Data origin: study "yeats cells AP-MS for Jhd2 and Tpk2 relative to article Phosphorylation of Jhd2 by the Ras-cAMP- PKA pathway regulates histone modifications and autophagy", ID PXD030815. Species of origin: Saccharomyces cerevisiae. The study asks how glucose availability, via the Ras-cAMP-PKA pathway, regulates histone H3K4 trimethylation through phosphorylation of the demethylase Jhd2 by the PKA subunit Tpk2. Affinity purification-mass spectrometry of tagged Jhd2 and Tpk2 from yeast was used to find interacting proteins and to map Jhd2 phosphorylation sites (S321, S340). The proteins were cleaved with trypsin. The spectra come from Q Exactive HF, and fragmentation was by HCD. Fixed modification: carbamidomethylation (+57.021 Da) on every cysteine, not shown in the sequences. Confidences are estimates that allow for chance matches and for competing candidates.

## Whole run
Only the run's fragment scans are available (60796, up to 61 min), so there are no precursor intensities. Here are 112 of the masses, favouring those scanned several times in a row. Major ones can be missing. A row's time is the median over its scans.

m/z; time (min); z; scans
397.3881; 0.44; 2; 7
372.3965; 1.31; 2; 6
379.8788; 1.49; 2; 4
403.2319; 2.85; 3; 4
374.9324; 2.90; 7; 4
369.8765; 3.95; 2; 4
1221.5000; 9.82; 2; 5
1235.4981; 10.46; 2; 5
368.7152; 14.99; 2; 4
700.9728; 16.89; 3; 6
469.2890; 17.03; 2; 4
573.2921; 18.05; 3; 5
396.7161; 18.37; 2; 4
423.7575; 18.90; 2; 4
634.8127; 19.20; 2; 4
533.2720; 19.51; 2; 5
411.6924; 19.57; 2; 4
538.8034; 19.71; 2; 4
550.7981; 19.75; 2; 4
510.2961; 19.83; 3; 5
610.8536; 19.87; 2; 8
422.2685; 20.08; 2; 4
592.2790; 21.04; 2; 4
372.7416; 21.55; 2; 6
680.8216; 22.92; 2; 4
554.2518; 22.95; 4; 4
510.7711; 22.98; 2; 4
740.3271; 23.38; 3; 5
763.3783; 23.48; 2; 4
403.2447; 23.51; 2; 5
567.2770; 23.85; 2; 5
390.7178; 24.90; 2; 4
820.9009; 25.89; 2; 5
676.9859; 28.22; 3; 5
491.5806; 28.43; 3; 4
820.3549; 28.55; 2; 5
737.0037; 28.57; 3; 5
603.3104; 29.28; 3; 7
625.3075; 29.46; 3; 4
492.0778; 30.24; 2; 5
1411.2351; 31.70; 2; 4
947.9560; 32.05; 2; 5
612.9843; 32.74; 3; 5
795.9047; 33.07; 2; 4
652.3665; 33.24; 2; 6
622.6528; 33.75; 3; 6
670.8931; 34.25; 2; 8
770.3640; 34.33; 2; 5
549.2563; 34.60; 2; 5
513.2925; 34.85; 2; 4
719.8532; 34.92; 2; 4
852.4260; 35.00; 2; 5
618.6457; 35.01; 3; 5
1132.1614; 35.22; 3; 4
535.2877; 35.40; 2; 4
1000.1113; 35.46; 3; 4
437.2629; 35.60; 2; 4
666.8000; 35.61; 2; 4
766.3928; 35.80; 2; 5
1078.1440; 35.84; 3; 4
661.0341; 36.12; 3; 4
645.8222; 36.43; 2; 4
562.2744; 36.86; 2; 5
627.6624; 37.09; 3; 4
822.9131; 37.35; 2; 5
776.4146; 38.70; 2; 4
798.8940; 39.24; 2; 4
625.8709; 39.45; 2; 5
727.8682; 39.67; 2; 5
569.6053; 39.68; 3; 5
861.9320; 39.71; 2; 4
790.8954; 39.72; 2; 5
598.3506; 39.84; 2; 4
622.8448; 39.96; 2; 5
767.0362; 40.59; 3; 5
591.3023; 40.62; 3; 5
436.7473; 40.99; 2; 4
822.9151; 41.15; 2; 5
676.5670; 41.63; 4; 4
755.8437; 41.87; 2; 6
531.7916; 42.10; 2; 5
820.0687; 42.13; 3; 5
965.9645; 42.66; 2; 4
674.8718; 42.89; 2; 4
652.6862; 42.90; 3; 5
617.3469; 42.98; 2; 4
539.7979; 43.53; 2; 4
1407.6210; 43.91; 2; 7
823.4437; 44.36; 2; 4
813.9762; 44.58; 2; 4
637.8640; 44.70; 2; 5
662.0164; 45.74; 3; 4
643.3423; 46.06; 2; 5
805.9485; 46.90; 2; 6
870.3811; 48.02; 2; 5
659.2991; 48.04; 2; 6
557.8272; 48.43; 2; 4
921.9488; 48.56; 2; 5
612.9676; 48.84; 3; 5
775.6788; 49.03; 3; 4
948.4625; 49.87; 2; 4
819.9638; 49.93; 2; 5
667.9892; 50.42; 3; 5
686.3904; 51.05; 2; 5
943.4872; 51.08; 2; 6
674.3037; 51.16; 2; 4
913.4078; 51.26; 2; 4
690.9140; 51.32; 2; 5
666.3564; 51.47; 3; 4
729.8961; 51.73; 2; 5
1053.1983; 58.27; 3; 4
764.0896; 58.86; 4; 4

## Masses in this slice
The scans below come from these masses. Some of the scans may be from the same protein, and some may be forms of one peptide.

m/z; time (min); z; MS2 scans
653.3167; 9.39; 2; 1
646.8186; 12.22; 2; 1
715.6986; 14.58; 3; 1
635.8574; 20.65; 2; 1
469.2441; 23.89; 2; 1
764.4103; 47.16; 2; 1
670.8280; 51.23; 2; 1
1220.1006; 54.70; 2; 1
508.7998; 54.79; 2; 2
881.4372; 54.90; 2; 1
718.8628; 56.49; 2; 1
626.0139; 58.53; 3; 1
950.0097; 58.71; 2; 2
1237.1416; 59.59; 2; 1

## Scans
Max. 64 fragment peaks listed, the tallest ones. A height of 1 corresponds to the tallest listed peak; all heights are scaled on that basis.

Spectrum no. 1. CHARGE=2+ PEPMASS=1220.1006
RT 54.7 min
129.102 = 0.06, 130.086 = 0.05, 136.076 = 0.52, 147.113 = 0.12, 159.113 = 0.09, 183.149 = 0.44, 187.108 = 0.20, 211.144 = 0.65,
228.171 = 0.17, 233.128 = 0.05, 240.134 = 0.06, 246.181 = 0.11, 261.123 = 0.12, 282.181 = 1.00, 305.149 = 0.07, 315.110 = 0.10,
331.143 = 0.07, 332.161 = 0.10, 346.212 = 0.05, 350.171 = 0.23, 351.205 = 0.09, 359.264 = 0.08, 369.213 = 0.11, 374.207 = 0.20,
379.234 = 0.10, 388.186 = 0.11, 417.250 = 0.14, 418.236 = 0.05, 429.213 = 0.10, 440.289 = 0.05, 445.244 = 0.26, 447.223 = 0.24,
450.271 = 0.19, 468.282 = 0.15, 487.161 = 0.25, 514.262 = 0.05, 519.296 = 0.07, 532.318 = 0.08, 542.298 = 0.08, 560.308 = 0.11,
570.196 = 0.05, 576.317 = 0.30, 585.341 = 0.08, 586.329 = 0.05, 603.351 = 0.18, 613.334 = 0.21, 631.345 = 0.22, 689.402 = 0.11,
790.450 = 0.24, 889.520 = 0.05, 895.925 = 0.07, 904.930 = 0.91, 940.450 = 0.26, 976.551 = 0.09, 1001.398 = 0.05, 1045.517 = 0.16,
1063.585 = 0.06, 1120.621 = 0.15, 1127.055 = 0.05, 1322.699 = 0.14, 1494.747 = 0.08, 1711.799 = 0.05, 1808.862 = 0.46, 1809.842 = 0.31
Best hit: SVYPLAPGCGDTTGSSVTLGCLVK
Chance of being right: 0.99
Also possible: none
Explained peaks: 129.102 -> y1-H2O | 130.086 -> y1-NH3 | 136.076 -> Imm-Y | 147.113 -> y1 | 159.113 -> a2 | 183.149 -> int. PL-CO | 187.108 -> b2 | 211.144 -> int. PL | 228.171 -> y2-H2O | 233.128 -> int. YP-CO | 246.181 -> y2 | 261.123 -> int. YP | 282.181 -> int. PLA | 315.110 -> int. PGC | 331.143 -> int. LGC | 332.161 -> b3-H2O | 350.171 -> b3 | 359.264 -> y3 | 374.207 -> int. YPL | 379.234 -> int. PLAP | 429.213 -> b4-H2O | 445.244 -> int. YPLA | 447.223 -> b4 | 487.161 -> int. PGCGD | 519.296 -> y4 | 542.298 -> b5-H2O | 560.308 -> b5 | 576.317 -> y5 | 603.351 -> a6 | 613.334 -> b6-H2O | 631.345 -> b6 | 689.402 -> y6 | 790.450 -> y7 | 889.520 -> y8 | 895.925 -> y18-H2O(2+) | 904.930 -> y18(2+) | 940.450 -> y19(2+) | 976.551 -> y9 | 1045.517 -> y21(2+) | 1063.585 -> y10 | 1127.055 -> y22(2+) | 1322.699 -> y13 | 1494.747 -> y15 | 1711.799 -> y17 | 1808.862 -> y18

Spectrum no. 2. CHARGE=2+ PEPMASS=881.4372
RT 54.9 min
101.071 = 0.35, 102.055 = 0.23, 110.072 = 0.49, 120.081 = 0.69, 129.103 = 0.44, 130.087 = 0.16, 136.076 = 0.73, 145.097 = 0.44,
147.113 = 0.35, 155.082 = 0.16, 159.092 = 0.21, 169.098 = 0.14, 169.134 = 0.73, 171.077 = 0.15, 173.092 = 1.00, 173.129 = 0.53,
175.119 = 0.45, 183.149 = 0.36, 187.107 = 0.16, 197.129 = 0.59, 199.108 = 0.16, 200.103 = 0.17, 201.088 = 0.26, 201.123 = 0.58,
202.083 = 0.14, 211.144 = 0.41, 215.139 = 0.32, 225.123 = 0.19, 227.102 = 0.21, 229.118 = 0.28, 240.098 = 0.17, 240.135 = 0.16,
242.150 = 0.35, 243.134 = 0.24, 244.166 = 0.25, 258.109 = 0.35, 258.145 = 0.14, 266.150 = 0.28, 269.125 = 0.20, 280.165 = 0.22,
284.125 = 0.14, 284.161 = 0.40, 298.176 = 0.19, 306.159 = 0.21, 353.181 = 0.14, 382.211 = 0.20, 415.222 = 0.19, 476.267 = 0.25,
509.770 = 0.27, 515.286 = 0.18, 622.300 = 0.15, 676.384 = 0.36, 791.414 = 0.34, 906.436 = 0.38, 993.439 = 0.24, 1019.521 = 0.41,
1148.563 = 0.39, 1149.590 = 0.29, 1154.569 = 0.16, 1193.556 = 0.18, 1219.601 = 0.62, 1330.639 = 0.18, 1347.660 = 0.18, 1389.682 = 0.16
Best hit: TAELQAEIDDTVGIMR
Chance of being right: 0.99
Also possible: none
Protein: Synaptobrevin homolog 1 (SNC1, P31109)
Explained peaks: 101.071 -> Imm-Q | 102.055 -> Imm-E | 145.097 -> a2 | 155.082 -> b2-H2O | 173.092 -> b2 | 175.119 -> y1 | 240.135 -> int. TVG-H2O | 258.145 -> int. TVG | 284.125 -> b3-H2O | 306.159 -> y2 | 415.222 -> b4 | 476.267 -> y4 | 676.384 -> y6 | 791.414 -> y7 | 906.436 -> y8 | 1019.521 -> y9 | 1148.563 -> y10 | 1219.601 -> y11 | 1330.639 -> y12-NH3 | 1347.660 -> y12

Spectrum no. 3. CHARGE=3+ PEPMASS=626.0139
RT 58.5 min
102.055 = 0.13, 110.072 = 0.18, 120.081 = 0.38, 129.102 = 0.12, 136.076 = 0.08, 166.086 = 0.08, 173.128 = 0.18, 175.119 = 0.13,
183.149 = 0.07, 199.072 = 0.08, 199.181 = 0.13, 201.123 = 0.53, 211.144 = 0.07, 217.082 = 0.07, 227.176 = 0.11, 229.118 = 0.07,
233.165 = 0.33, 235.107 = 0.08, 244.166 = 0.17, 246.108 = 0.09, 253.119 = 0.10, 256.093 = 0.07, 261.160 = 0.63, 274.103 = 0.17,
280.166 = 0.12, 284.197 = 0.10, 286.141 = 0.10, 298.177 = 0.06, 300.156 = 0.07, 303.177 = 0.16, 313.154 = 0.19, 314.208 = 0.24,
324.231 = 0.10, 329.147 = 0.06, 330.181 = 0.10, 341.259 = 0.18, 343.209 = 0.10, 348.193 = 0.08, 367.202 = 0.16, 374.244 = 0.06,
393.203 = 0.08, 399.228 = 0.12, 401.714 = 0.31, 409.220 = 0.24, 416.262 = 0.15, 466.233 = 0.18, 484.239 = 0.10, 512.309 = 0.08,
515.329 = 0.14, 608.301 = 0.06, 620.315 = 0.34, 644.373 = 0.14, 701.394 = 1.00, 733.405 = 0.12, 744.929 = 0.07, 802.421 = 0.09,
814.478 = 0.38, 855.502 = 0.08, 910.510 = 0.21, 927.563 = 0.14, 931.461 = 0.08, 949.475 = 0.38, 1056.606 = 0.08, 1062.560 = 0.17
Best hit: HTVAPNLSELIGEVIGAR
Chance of being right: 0.99
Also possible: none
Protein: Nucleolar protein 56 (NOP56, Q12460)
Explained peaks: 102.055 -> Imm-E | 110.072 -> Imm-H | 173.128 -> int. TV-CO | 175.119 -> y1 | 199.072 -> int. SE-H2O | 199.181 -> int. LI-CO | 201.123 -> int. TV | 217.082 -> int. SE | 227.176 -> int. LI | 229.118 -> int. EV | 284.197 -> int. LIG | 286.141 -> int. GEV | 300.156 -> int. IGE | 303.177 -> y3 | 367.202 -> b7(2+) | 401.714 -> b8-H2O(2+) | 409.220 -> b4 | 416.262 -> y4 | 466.233 -> b9-H2O(2+) | 515.329 -> y5 | 620.315 -> b6 | 644.373 -> y6 | 701.394 -> y7 | 733.405 -> b7 | 802.421 -> b8-H2O | 814.478 -> y8 | 927.563 -> y9 | 931.461 -> b9-H2O | 949.475 -> b9 | 1056.606 -> y10 | 1062.560 -> b10

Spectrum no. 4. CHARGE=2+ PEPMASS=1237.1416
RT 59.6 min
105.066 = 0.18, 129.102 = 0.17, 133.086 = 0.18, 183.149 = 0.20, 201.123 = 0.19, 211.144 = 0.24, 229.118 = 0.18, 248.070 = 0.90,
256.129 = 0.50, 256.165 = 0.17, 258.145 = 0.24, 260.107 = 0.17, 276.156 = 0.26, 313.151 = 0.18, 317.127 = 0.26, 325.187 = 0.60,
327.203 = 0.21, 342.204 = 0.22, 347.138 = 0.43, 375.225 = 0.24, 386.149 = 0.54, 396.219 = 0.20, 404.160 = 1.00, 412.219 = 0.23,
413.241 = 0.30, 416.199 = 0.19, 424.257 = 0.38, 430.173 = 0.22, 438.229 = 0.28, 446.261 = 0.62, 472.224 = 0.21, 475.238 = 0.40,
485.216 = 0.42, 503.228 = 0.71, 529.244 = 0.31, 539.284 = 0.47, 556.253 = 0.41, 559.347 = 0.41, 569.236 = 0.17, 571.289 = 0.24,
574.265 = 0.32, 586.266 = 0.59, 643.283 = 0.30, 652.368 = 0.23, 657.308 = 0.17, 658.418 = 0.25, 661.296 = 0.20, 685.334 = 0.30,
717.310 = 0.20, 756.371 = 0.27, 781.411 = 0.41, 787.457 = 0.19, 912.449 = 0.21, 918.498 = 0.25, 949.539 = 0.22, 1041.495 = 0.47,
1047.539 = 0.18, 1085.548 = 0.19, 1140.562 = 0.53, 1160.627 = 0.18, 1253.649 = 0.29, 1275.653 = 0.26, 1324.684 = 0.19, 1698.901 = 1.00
Best hit: SCVGVASLPLNVDLEMEVIAVEK at M+1
Chance of being right: 0.90
Also possible: none
Explained peaks: 129.102 -> y1-H2O | 183.149 -> int. LP-CO | 201.123 -> int. SL | 211.144 -> int. LP | 229.118 -> int. DL | 248.070 -> b2 | 256.165 -> int. VGV | 258.145 -> y2-H2O | 260.107 -> int. CV | 276.156 -> y2 | 317.127 -> int. CVG | 325.187 -> int. PLN | 327.203 -> int. LNV | 342.204 -> int. EVI | 347.138 -> b3 | 375.225 -> y3 | 386.149 -> b4-H2O | 404.160 -> b4 | 413.241 -> int. EVIA | 416.199 -> int. CVGV | 424.257 -> int. PLNV | 446.261 -> y4 | 485.216 -> b5-H2O | 503.228 -> b5 | 539.284 -> int. PLNVD | 556.253 -> b6-H2O | 559.347 -> y5 | 574.265 -> b6 | 643.283 -> b7-H2O | 652.368 -> int. PLNVDL | 658.418 -> y6 | 661.296 -> b7 | 756.371 -> b8-H2O | 787.457 -> y7 | 918.498 -> y8 | 1047.539 -> y9 | 1160.627 -> y10 | 1275.653 -> y11 | 1698.901 -> y15

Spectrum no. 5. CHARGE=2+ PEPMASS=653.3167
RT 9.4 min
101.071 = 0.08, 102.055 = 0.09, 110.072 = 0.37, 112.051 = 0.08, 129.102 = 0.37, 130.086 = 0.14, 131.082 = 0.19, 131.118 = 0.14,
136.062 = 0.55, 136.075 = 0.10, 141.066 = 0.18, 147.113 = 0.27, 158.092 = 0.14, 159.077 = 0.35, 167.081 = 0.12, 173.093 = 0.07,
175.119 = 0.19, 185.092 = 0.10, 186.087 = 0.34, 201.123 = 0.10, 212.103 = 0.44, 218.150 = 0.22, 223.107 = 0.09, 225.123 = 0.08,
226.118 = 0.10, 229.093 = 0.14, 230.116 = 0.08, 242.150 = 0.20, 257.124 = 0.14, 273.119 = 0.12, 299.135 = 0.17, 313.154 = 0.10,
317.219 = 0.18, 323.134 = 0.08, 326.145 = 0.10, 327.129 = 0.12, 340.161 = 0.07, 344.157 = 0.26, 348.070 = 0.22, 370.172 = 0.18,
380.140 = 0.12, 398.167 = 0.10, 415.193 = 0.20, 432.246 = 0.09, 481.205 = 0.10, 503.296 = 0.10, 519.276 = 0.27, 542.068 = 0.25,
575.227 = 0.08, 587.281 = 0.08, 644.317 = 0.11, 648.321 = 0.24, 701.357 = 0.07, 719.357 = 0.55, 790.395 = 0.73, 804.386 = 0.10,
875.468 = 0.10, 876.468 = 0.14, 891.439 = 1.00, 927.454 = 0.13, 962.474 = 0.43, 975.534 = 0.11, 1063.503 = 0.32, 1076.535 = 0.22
Best hit: ASANATAAESDVAK
Chance of being right: 0.99
Also possible: none
Protein: Large ribosomal subunit protein uL13A (RPL16A, P26784)
Explained peaks: 102.055 -> Imm-E | 129.102 -> y1-H2O | 130.086 -> y1-NH3 | 131.082 -> a2 | 141.066 -> b2-H2O | 147.113 -> y1 | 158.092 -> int. AN-CO | 159.077 -> b2 | 173.093 -> int. AT | 186.087 -> int. AN | 201.123 -> y2-NH3 | 212.103 -> b3-H2O | 218.150 -> y2 | 230.116 -> b3 | 257.124 -> int. ANA | 273.119 -> int. SAN | 317.219 -> y3 | 326.145 -> b4-H2O | 327.129 -> b4-NH3 | 344.157 -> b4 | 398.167 -> b5-NH3 | 415.193 -> b5 | 432.246 -> y4 | 519.276 -> y5 | 587.281 -> b7 | 644.317 -> parent-H2O(2+) | 648.321 -> y6 | 719.357 -> y7 | 790.395 -> y8 | 891.439 -> y9 | 962.474 -> y10

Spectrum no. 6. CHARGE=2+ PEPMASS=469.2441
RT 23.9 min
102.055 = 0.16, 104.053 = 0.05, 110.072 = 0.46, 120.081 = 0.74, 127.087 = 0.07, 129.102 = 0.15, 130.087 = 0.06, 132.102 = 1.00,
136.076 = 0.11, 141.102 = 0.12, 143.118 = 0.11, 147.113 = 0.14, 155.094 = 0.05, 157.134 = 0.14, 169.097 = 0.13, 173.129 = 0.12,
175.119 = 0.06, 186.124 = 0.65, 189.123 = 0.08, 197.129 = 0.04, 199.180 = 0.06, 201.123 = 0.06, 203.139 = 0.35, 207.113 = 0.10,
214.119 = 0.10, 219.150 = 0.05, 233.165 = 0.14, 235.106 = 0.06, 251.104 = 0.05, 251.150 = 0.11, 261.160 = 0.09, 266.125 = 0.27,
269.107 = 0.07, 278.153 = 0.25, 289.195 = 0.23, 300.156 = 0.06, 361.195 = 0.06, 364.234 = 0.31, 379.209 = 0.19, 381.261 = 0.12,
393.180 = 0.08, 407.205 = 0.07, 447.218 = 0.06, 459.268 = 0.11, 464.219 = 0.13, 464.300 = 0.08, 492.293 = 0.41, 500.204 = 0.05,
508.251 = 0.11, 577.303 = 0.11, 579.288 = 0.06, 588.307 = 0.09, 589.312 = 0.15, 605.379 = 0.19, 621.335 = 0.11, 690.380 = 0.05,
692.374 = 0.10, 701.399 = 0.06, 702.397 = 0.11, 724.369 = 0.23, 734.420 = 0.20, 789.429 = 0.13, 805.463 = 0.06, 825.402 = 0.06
Best hit: NVFLADMK
Chance of being right: 0.95
Also possible: none
Protein: Protein MMF1, mitochondrial (MMF1, P40185)
Explained peaks: 104.053 -> Imm-M | 120.081 -> Imm-F | 129.102 -> y1-H2O | 130.087 -> y1-NH3 | 147.113 -> y1 | 186.124 -> a2 | 214.119 -> b2 | 278.153 -> y2 | 300.156 -> int. LAD | 393.180 -> y3 | 464.219 -> y4 | 577.303 -> y5 | 724.369 -> y6

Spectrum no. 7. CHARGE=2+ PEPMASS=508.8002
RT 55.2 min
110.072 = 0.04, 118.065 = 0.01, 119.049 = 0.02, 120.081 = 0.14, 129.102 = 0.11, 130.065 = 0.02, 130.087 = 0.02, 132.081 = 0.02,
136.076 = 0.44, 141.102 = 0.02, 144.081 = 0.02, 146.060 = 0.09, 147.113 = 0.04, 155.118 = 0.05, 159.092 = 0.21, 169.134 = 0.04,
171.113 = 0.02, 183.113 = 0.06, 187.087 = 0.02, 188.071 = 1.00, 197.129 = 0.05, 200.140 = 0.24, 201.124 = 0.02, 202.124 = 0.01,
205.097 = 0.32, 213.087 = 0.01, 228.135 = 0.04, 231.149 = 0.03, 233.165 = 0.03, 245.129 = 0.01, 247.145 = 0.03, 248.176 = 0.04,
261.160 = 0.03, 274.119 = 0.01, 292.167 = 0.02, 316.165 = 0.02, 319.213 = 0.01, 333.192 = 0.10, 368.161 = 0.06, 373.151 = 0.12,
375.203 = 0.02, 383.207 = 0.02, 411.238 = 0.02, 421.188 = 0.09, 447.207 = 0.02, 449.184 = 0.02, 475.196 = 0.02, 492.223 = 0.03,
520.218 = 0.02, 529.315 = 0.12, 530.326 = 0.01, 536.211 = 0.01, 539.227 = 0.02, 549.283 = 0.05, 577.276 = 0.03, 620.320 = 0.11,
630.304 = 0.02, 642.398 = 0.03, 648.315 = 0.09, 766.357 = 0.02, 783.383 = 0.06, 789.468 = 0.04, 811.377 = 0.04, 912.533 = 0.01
Best hit: NLFLPVWK
Chance of being right: 0.70
Also possible: something else - 0.30
Protein: Multisite-specific tRNA:(cytosine-C(5))-methyltransferase (NCL1, P38205), if the peptide is right
Explained peaks: 120.081 -> Imm-F | 129.102 -> y1-H2O | 130.087 -> y1-NH3 | 147.113 -> y1 | 159.092 -> Imm-W | 200.140 -> a2 | 228.135 -> b2 | 316.165 -> y2-NH3 | 333.192 -> y2 | 375.203 -> b3 | 383.207 -> int. PVW | 529.315 -> y4 | 642.398 -> y5 | 789.468 -> y6

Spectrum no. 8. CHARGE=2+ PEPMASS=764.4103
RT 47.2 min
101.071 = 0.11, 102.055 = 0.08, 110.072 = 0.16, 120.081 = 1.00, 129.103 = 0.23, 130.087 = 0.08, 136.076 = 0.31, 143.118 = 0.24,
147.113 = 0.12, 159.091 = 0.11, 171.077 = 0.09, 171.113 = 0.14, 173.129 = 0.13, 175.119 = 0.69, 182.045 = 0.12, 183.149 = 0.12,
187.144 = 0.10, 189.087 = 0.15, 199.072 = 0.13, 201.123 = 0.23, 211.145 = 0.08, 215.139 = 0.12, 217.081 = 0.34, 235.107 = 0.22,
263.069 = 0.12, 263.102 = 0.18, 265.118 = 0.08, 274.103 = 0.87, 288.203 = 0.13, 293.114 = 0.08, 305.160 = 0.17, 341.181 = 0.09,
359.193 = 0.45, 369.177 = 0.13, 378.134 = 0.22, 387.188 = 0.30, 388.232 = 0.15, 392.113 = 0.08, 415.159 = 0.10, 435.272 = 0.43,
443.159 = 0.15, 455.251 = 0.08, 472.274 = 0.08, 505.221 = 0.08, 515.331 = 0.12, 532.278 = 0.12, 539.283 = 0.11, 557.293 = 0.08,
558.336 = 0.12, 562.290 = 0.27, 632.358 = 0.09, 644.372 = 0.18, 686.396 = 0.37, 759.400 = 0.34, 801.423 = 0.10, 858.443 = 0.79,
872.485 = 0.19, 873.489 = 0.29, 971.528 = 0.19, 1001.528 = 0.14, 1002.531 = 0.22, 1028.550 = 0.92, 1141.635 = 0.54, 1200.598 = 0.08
Best hit: SEGILGIGDQGIGGVR
Chance of being right: 0.99
Also possible: none
Protein: NAD-dependent malic enzyme, mitochondrial (MAE1, P36013)
Explained peaks: 101.071 -> Imm-Q | 102.055 -> Imm-E | 143.118 -> int. GI-CO | 171.113 -> int. GI | 175.119 -> y1 | 189.087 -> a2 | 199.072 -> b2-H2O | 217.081 -> b2 | 274.103 -> b3 | 359.193 -> a4 | 369.177 -> b4-H2O | 387.188 -> b4 | 388.232 -> y4 | 539.283 -> b6-H2O | 557.293 -> b6 | 558.336 -> y6 | 686.396 -> y7 | 801.423 -> y8 | 858.443 -> y9 | 971.528 -> y10 | 1028.550 -> y11 | 1141.635 -> y12

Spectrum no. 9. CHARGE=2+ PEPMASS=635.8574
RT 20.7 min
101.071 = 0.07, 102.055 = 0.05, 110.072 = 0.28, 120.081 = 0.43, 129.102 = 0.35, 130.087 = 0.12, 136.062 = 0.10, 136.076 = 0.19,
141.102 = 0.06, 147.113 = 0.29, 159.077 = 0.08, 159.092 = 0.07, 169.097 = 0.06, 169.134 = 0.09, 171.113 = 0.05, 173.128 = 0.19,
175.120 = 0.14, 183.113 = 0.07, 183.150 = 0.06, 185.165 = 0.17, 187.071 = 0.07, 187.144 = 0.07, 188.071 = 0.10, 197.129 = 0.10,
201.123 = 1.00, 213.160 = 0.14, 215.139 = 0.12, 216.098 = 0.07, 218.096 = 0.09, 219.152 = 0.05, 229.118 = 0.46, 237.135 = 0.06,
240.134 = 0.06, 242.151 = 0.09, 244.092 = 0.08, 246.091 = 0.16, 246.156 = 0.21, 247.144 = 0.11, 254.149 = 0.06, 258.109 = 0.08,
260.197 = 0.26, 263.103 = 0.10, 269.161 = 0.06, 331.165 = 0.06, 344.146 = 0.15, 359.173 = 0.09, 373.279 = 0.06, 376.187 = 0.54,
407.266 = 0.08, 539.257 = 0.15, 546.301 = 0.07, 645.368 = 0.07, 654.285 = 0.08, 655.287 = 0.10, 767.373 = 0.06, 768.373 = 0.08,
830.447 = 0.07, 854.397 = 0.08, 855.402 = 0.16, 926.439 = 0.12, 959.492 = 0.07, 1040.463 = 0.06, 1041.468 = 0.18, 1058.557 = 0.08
Best hit: LVVENAVGNISR
Chance of being right: 0.85
Also possible: something else - 0.15
Protein: Multisite-specific tRNA:(cytosine-C(5))-methyltransferase (NCL1, P38205)
Explained peaks: 102.055 -> Imm-E | 175.120 -> y1 | 185.165 -> a2 | 213.160 -> b2 | 546.301 -> y5 | 645.368 -> y6 | 830.447 -> y8 | 959.492 -> y9 | 1058.557 -> y10

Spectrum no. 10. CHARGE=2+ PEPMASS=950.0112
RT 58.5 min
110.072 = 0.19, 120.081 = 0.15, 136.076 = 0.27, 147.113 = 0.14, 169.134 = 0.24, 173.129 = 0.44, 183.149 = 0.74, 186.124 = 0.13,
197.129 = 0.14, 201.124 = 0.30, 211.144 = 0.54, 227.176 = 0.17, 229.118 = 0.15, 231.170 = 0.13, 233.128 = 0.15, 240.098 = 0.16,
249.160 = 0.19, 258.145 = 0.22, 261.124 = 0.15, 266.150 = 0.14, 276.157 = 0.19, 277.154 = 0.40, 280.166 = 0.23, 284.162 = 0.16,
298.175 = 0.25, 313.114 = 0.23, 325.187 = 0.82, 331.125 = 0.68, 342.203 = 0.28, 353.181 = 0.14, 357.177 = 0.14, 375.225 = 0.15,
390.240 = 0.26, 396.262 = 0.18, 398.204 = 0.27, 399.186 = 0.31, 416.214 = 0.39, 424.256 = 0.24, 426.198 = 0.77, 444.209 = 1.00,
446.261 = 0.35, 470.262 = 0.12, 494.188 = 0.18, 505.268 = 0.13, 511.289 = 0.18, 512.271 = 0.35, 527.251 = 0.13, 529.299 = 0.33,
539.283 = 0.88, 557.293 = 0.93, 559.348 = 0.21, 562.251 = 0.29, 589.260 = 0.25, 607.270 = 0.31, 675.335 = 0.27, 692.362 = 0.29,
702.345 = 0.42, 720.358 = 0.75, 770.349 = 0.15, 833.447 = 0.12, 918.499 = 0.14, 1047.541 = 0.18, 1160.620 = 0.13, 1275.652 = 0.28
Best hit: SLPLNVDLEMEVIAVEK
Chance of being right: 0.99
Also possible: none
Protein: Protein MMF1, mitochondrial (MMF1, P40185)
Explained peaks: 147.113 -> y1 | 173.129 -> a2 | 201.124 -> b2 | 258.145 -> y2-H2O | 276.157 -> y2 | 280.166 -> b3-H2O | 298.175 -> b3 | 375.225 -> y3 | 446.261 -> y4 | 559.348 -> y5 | 918.499 -> y8 | 1047.541 -> y9 | 1160.620 -> y10 | 1275.652 -> y11

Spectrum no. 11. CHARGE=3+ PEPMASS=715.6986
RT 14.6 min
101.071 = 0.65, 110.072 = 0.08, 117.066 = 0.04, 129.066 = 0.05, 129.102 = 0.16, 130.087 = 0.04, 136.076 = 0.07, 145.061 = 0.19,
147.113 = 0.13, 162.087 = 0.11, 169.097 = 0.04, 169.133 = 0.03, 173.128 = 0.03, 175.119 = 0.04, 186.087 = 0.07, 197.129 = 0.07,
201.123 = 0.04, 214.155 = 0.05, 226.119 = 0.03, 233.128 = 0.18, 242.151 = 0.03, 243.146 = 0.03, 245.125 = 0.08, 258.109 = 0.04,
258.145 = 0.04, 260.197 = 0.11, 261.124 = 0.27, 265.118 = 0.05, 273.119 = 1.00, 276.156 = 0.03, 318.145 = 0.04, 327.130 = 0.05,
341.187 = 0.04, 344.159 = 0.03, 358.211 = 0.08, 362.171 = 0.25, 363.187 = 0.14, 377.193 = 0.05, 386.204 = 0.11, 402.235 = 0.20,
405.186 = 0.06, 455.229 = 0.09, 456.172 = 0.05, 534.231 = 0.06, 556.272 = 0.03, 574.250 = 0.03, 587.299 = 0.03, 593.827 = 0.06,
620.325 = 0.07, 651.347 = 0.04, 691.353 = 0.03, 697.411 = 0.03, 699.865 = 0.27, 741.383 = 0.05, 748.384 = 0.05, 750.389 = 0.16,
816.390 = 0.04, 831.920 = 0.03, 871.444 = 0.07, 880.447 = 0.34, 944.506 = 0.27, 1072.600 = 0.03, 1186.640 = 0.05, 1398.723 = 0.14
Best hit: SGQIPYTPDNKPVQGSISEK
Chance of being right: 0.99
Also possible: none
Protein: Protein MMF1, mitochondrial (MMF1, P40185)
Explained peaks: 101.071 -> Imm-Q | 117.066 -> a2 | 129.102 -> y1-H2O | 130.087 -> y1-NH3 | 136.076 -> Imm-Y | 145.061 -> b2 | 147.113 -> y1 | 169.133 -> int. PV-CO | 173.128 -> int. SI-CO | 186.087 -> int. GQ | 197.129 -> int. PV | 201.123 -> int. SI | 214.155 -> int. QI-CO | 233.128 -> int. PY-CO | 242.151 -> int. QI | 243.146 -> int. NK | 245.125 -> a3 | 258.145 -> y2-H2O | 261.124 -> int. PY | 265.118 -> int. YT | 273.119 -> b3 | 276.156 -> y2 | 327.130 -> int. PDN | 344.159 -> int. PYT-H2O | 358.211 -> a4 | 362.171 -> int. PYT | 363.187 -> y3 | 386.204 -> b4 | 574.250 -> int. PYTPD | 593.827 -> y11(2+) | 620.325 -> y6 | 651.347 -> int. PDNKPV | 691.353 -> y13-NH3(2+) | 699.865 -> y13(2+) | 741.383 -> y14-H2O(2+) | 748.384 -> y7 | 750.389 -> y14(2+) | 831.920 -> y15(2+) | 871.444 -> y16-H2O(2+) | 880.447 -> y16(2+) | 944.506 -> y9 | 1072.600 -> y10 | 1186.640 -> y11 | 1398.723 -> y13

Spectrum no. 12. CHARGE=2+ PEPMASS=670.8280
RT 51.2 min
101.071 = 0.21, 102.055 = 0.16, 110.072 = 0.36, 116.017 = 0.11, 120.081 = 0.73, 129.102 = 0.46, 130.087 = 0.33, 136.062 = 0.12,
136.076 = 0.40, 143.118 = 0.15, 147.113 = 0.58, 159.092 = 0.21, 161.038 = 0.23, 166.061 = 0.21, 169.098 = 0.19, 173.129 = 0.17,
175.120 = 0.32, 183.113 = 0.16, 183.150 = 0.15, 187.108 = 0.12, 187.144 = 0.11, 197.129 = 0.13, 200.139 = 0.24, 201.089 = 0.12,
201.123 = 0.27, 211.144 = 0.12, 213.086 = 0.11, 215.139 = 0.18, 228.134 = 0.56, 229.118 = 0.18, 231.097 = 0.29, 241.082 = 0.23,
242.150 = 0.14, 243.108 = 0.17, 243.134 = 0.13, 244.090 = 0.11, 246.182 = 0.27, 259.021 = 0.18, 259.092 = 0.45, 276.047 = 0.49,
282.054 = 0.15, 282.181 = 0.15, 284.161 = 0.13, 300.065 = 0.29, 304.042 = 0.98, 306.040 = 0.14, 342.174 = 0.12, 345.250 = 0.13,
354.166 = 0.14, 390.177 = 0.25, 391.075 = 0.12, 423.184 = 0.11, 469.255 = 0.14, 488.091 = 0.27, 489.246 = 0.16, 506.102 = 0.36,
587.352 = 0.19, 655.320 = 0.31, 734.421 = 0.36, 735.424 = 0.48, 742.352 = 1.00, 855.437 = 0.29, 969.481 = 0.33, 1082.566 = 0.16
Best hit: EELNISGEFFR
Chance of being right: 0.99
Also possible: none
Protein: Large ribosomal subunit protein uL13A (RPL16A, P26784)
Explained peaks: 102.055 -> a1 | 120.081 -> Imm-F | 175.120 -> y1 | 231.097 -> a2 | 241.082 -> b2-H2O | 259.092 -> b2 | 354.166 -> b3-H2O | 469.255 -> y3 | 655.320 -> y5 | 742.352 -> y6 | 855.437 -> y7 | 969.481 -> y8 | 1082.566 -> y9

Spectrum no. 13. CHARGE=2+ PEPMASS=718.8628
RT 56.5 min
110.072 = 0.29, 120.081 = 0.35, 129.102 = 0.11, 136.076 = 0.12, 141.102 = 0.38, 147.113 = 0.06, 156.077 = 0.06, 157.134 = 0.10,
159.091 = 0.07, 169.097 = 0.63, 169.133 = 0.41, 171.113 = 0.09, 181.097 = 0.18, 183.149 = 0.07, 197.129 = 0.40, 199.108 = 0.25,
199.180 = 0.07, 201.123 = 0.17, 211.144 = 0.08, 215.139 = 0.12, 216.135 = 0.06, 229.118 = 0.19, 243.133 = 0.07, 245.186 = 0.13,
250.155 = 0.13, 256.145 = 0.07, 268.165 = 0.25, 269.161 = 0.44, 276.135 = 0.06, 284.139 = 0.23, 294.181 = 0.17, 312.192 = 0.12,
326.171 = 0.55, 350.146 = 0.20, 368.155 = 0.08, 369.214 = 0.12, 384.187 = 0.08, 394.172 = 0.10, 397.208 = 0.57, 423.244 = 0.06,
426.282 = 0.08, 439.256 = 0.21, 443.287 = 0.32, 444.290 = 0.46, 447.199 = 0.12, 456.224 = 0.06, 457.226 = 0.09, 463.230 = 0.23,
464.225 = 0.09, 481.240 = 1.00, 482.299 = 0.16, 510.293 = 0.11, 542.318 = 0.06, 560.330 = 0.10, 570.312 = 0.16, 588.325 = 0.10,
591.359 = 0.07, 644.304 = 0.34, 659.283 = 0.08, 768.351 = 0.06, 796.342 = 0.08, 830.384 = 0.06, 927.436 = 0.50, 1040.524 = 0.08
Best hit: APVELPWYPDHL
Chance of being right: 0.99
Also possible: none
Protein: Multisite-specific tRNA:(cytosine-C(5))-methyltransferase (NCL1, P38205)
Explained peaks: 110.072 -> Imm-H | 136.076 -> Imm-Y | 141.102 -> a2 | 159.091 -> Imm-W | 169.097 -> b2 | 169.133 -> int. PV-CO | 183.149 -> int. LP-CO | 197.129 -> int. PV | 201.123 -> int. VE-CO | 211.144 -> int. LP | 215.139 -> int. EL-CO | 229.118 -> int. VE | 243.133 -> int. EL | 250.155 -> b3-H2O | 256.145 -> int. PW-CO | 268.165 -> b3 | 269.161 -> y2 | 284.139 -> int. PW | 326.171 -> int. PVE | 350.146 -> int. PDH | 369.214 -> a4 | 384.187 -> y3 | 397.208 -> b4 | 439.256 -> int. PVEL | 447.199 -> int. PWY | 463.230 -> y4-H2O | 464.225 -> y7(2+) | 481.240 -> y4 | 482.299 -> a5 | 510.293 -> b5 | 644.304 -> y5 | 659.283 -> int. PWYPD | 796.342 -> int. PWYPDH | 830.384 -> y6 | 927.436 -> y7 | 1040.524 -> y8

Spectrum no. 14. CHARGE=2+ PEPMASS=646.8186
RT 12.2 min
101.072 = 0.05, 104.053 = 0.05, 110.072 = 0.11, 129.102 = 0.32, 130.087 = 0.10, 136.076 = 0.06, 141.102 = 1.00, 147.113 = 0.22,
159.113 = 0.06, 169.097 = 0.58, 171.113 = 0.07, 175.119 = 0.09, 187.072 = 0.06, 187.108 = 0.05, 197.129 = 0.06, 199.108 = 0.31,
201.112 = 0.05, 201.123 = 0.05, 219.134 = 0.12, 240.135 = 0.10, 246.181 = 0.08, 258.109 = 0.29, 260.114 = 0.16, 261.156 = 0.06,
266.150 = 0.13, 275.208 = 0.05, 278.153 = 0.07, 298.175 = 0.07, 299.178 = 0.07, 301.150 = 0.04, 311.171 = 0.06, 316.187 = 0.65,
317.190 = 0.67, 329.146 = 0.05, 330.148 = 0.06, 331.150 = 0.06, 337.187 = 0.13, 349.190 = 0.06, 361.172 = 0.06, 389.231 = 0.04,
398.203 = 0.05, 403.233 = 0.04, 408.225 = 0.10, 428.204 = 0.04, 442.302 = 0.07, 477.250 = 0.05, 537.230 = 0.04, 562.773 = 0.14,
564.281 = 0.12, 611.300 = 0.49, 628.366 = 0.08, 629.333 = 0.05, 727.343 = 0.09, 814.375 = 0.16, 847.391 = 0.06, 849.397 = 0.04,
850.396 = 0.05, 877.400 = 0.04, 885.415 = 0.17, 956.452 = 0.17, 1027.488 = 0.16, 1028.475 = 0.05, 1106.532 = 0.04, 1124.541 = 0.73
Best hit: APPAAASYSQAMK
Chance of being right: 0.99
Also possible: none
Protein: Protein MMF1, mitochondrial (MMF1, P40185)
Explained peaks: 101.072 -> Imm-Q | 104.053 -> Imm-M | 129.102 -> y1-H2O | 130.087 -> y1-NH3 | 136.076 -> Imm-Y | 141.102 -> a2 | 147.113 -> y1 | 169.097 -> b2 | 240.135 -> int. PAA | 266.150 -> b3 | 278.153 -> y2 | 301.150 -> int. AAAS | 311.171 -> int. PAAA | 337.187 -> b4 | 349.190 -> y3 | 398.203 -> int. PAAAS | 408.225 -> b5 | 477.250 -> y4 | 562.773 -> y11(2+) | 564.281 -> y5 | 611.300 -> y12(2+) | 727.343 -> y6 | 814.375 -> y7 | 885.415 -> y8 | 956.452 -> y9 | 1027.488 -> y10 | 1106.532 -> y11-H2O | 1124.541 -> y11

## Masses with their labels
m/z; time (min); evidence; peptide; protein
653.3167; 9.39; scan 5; ASANATAAESDVAK; RPL16A
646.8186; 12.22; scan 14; APPAAASYSQAMK; MMF1
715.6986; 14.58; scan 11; SGQIPYTPDNKPVQGSISEK; MMF1
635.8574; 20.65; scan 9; LVVENAVGNISR; NCL1
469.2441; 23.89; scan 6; NVFLADMK; MMF1
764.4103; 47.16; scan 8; SEGILGIGDQGIGGVR; MAE1
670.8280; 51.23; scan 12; EELNISGEFFR; RPL16A
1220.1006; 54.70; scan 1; SVYPLAPGCGDTTGSSVTLGCLVK; -
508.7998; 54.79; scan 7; NLFLPVWK (uncertain); NCL1, if the peptide is right
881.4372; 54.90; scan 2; TAELQAEIDDTVGIMR; SNC1
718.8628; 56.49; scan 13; APVELPWYPDHL; NCL1
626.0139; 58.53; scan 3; HTVAPNLSELIGEVIGAR; NOP56
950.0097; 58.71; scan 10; SLPLNVDLEMEVIAVEK; MMF1
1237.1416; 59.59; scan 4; SCVGVASLPLNVDLEMEVIAVEK at M+1; -

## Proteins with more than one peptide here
- Scans 5 and 12: 2 peptides of Large ribosomal subunit protein uL13A (RPL16A, P26784). These scans cover residues 39-49 and 179-192 of its 199 residues.
- Scans 6, 10, 11 and 14: 4 peptides of Protein MMF1, mitochondrial (MMF1, P40185). These scans cover residues 29-41, 49-68, 94-101 and 128-144 of its 145 residues.
- Scans 9 and 13: 2 peptides of Multisite-specific tRNA:(cytosine-C(5))-methyltransferase (NCL1, P38205). These scans cover residues 103-114 and 138-149 of its 684 residues. Scan 7 may belong here too.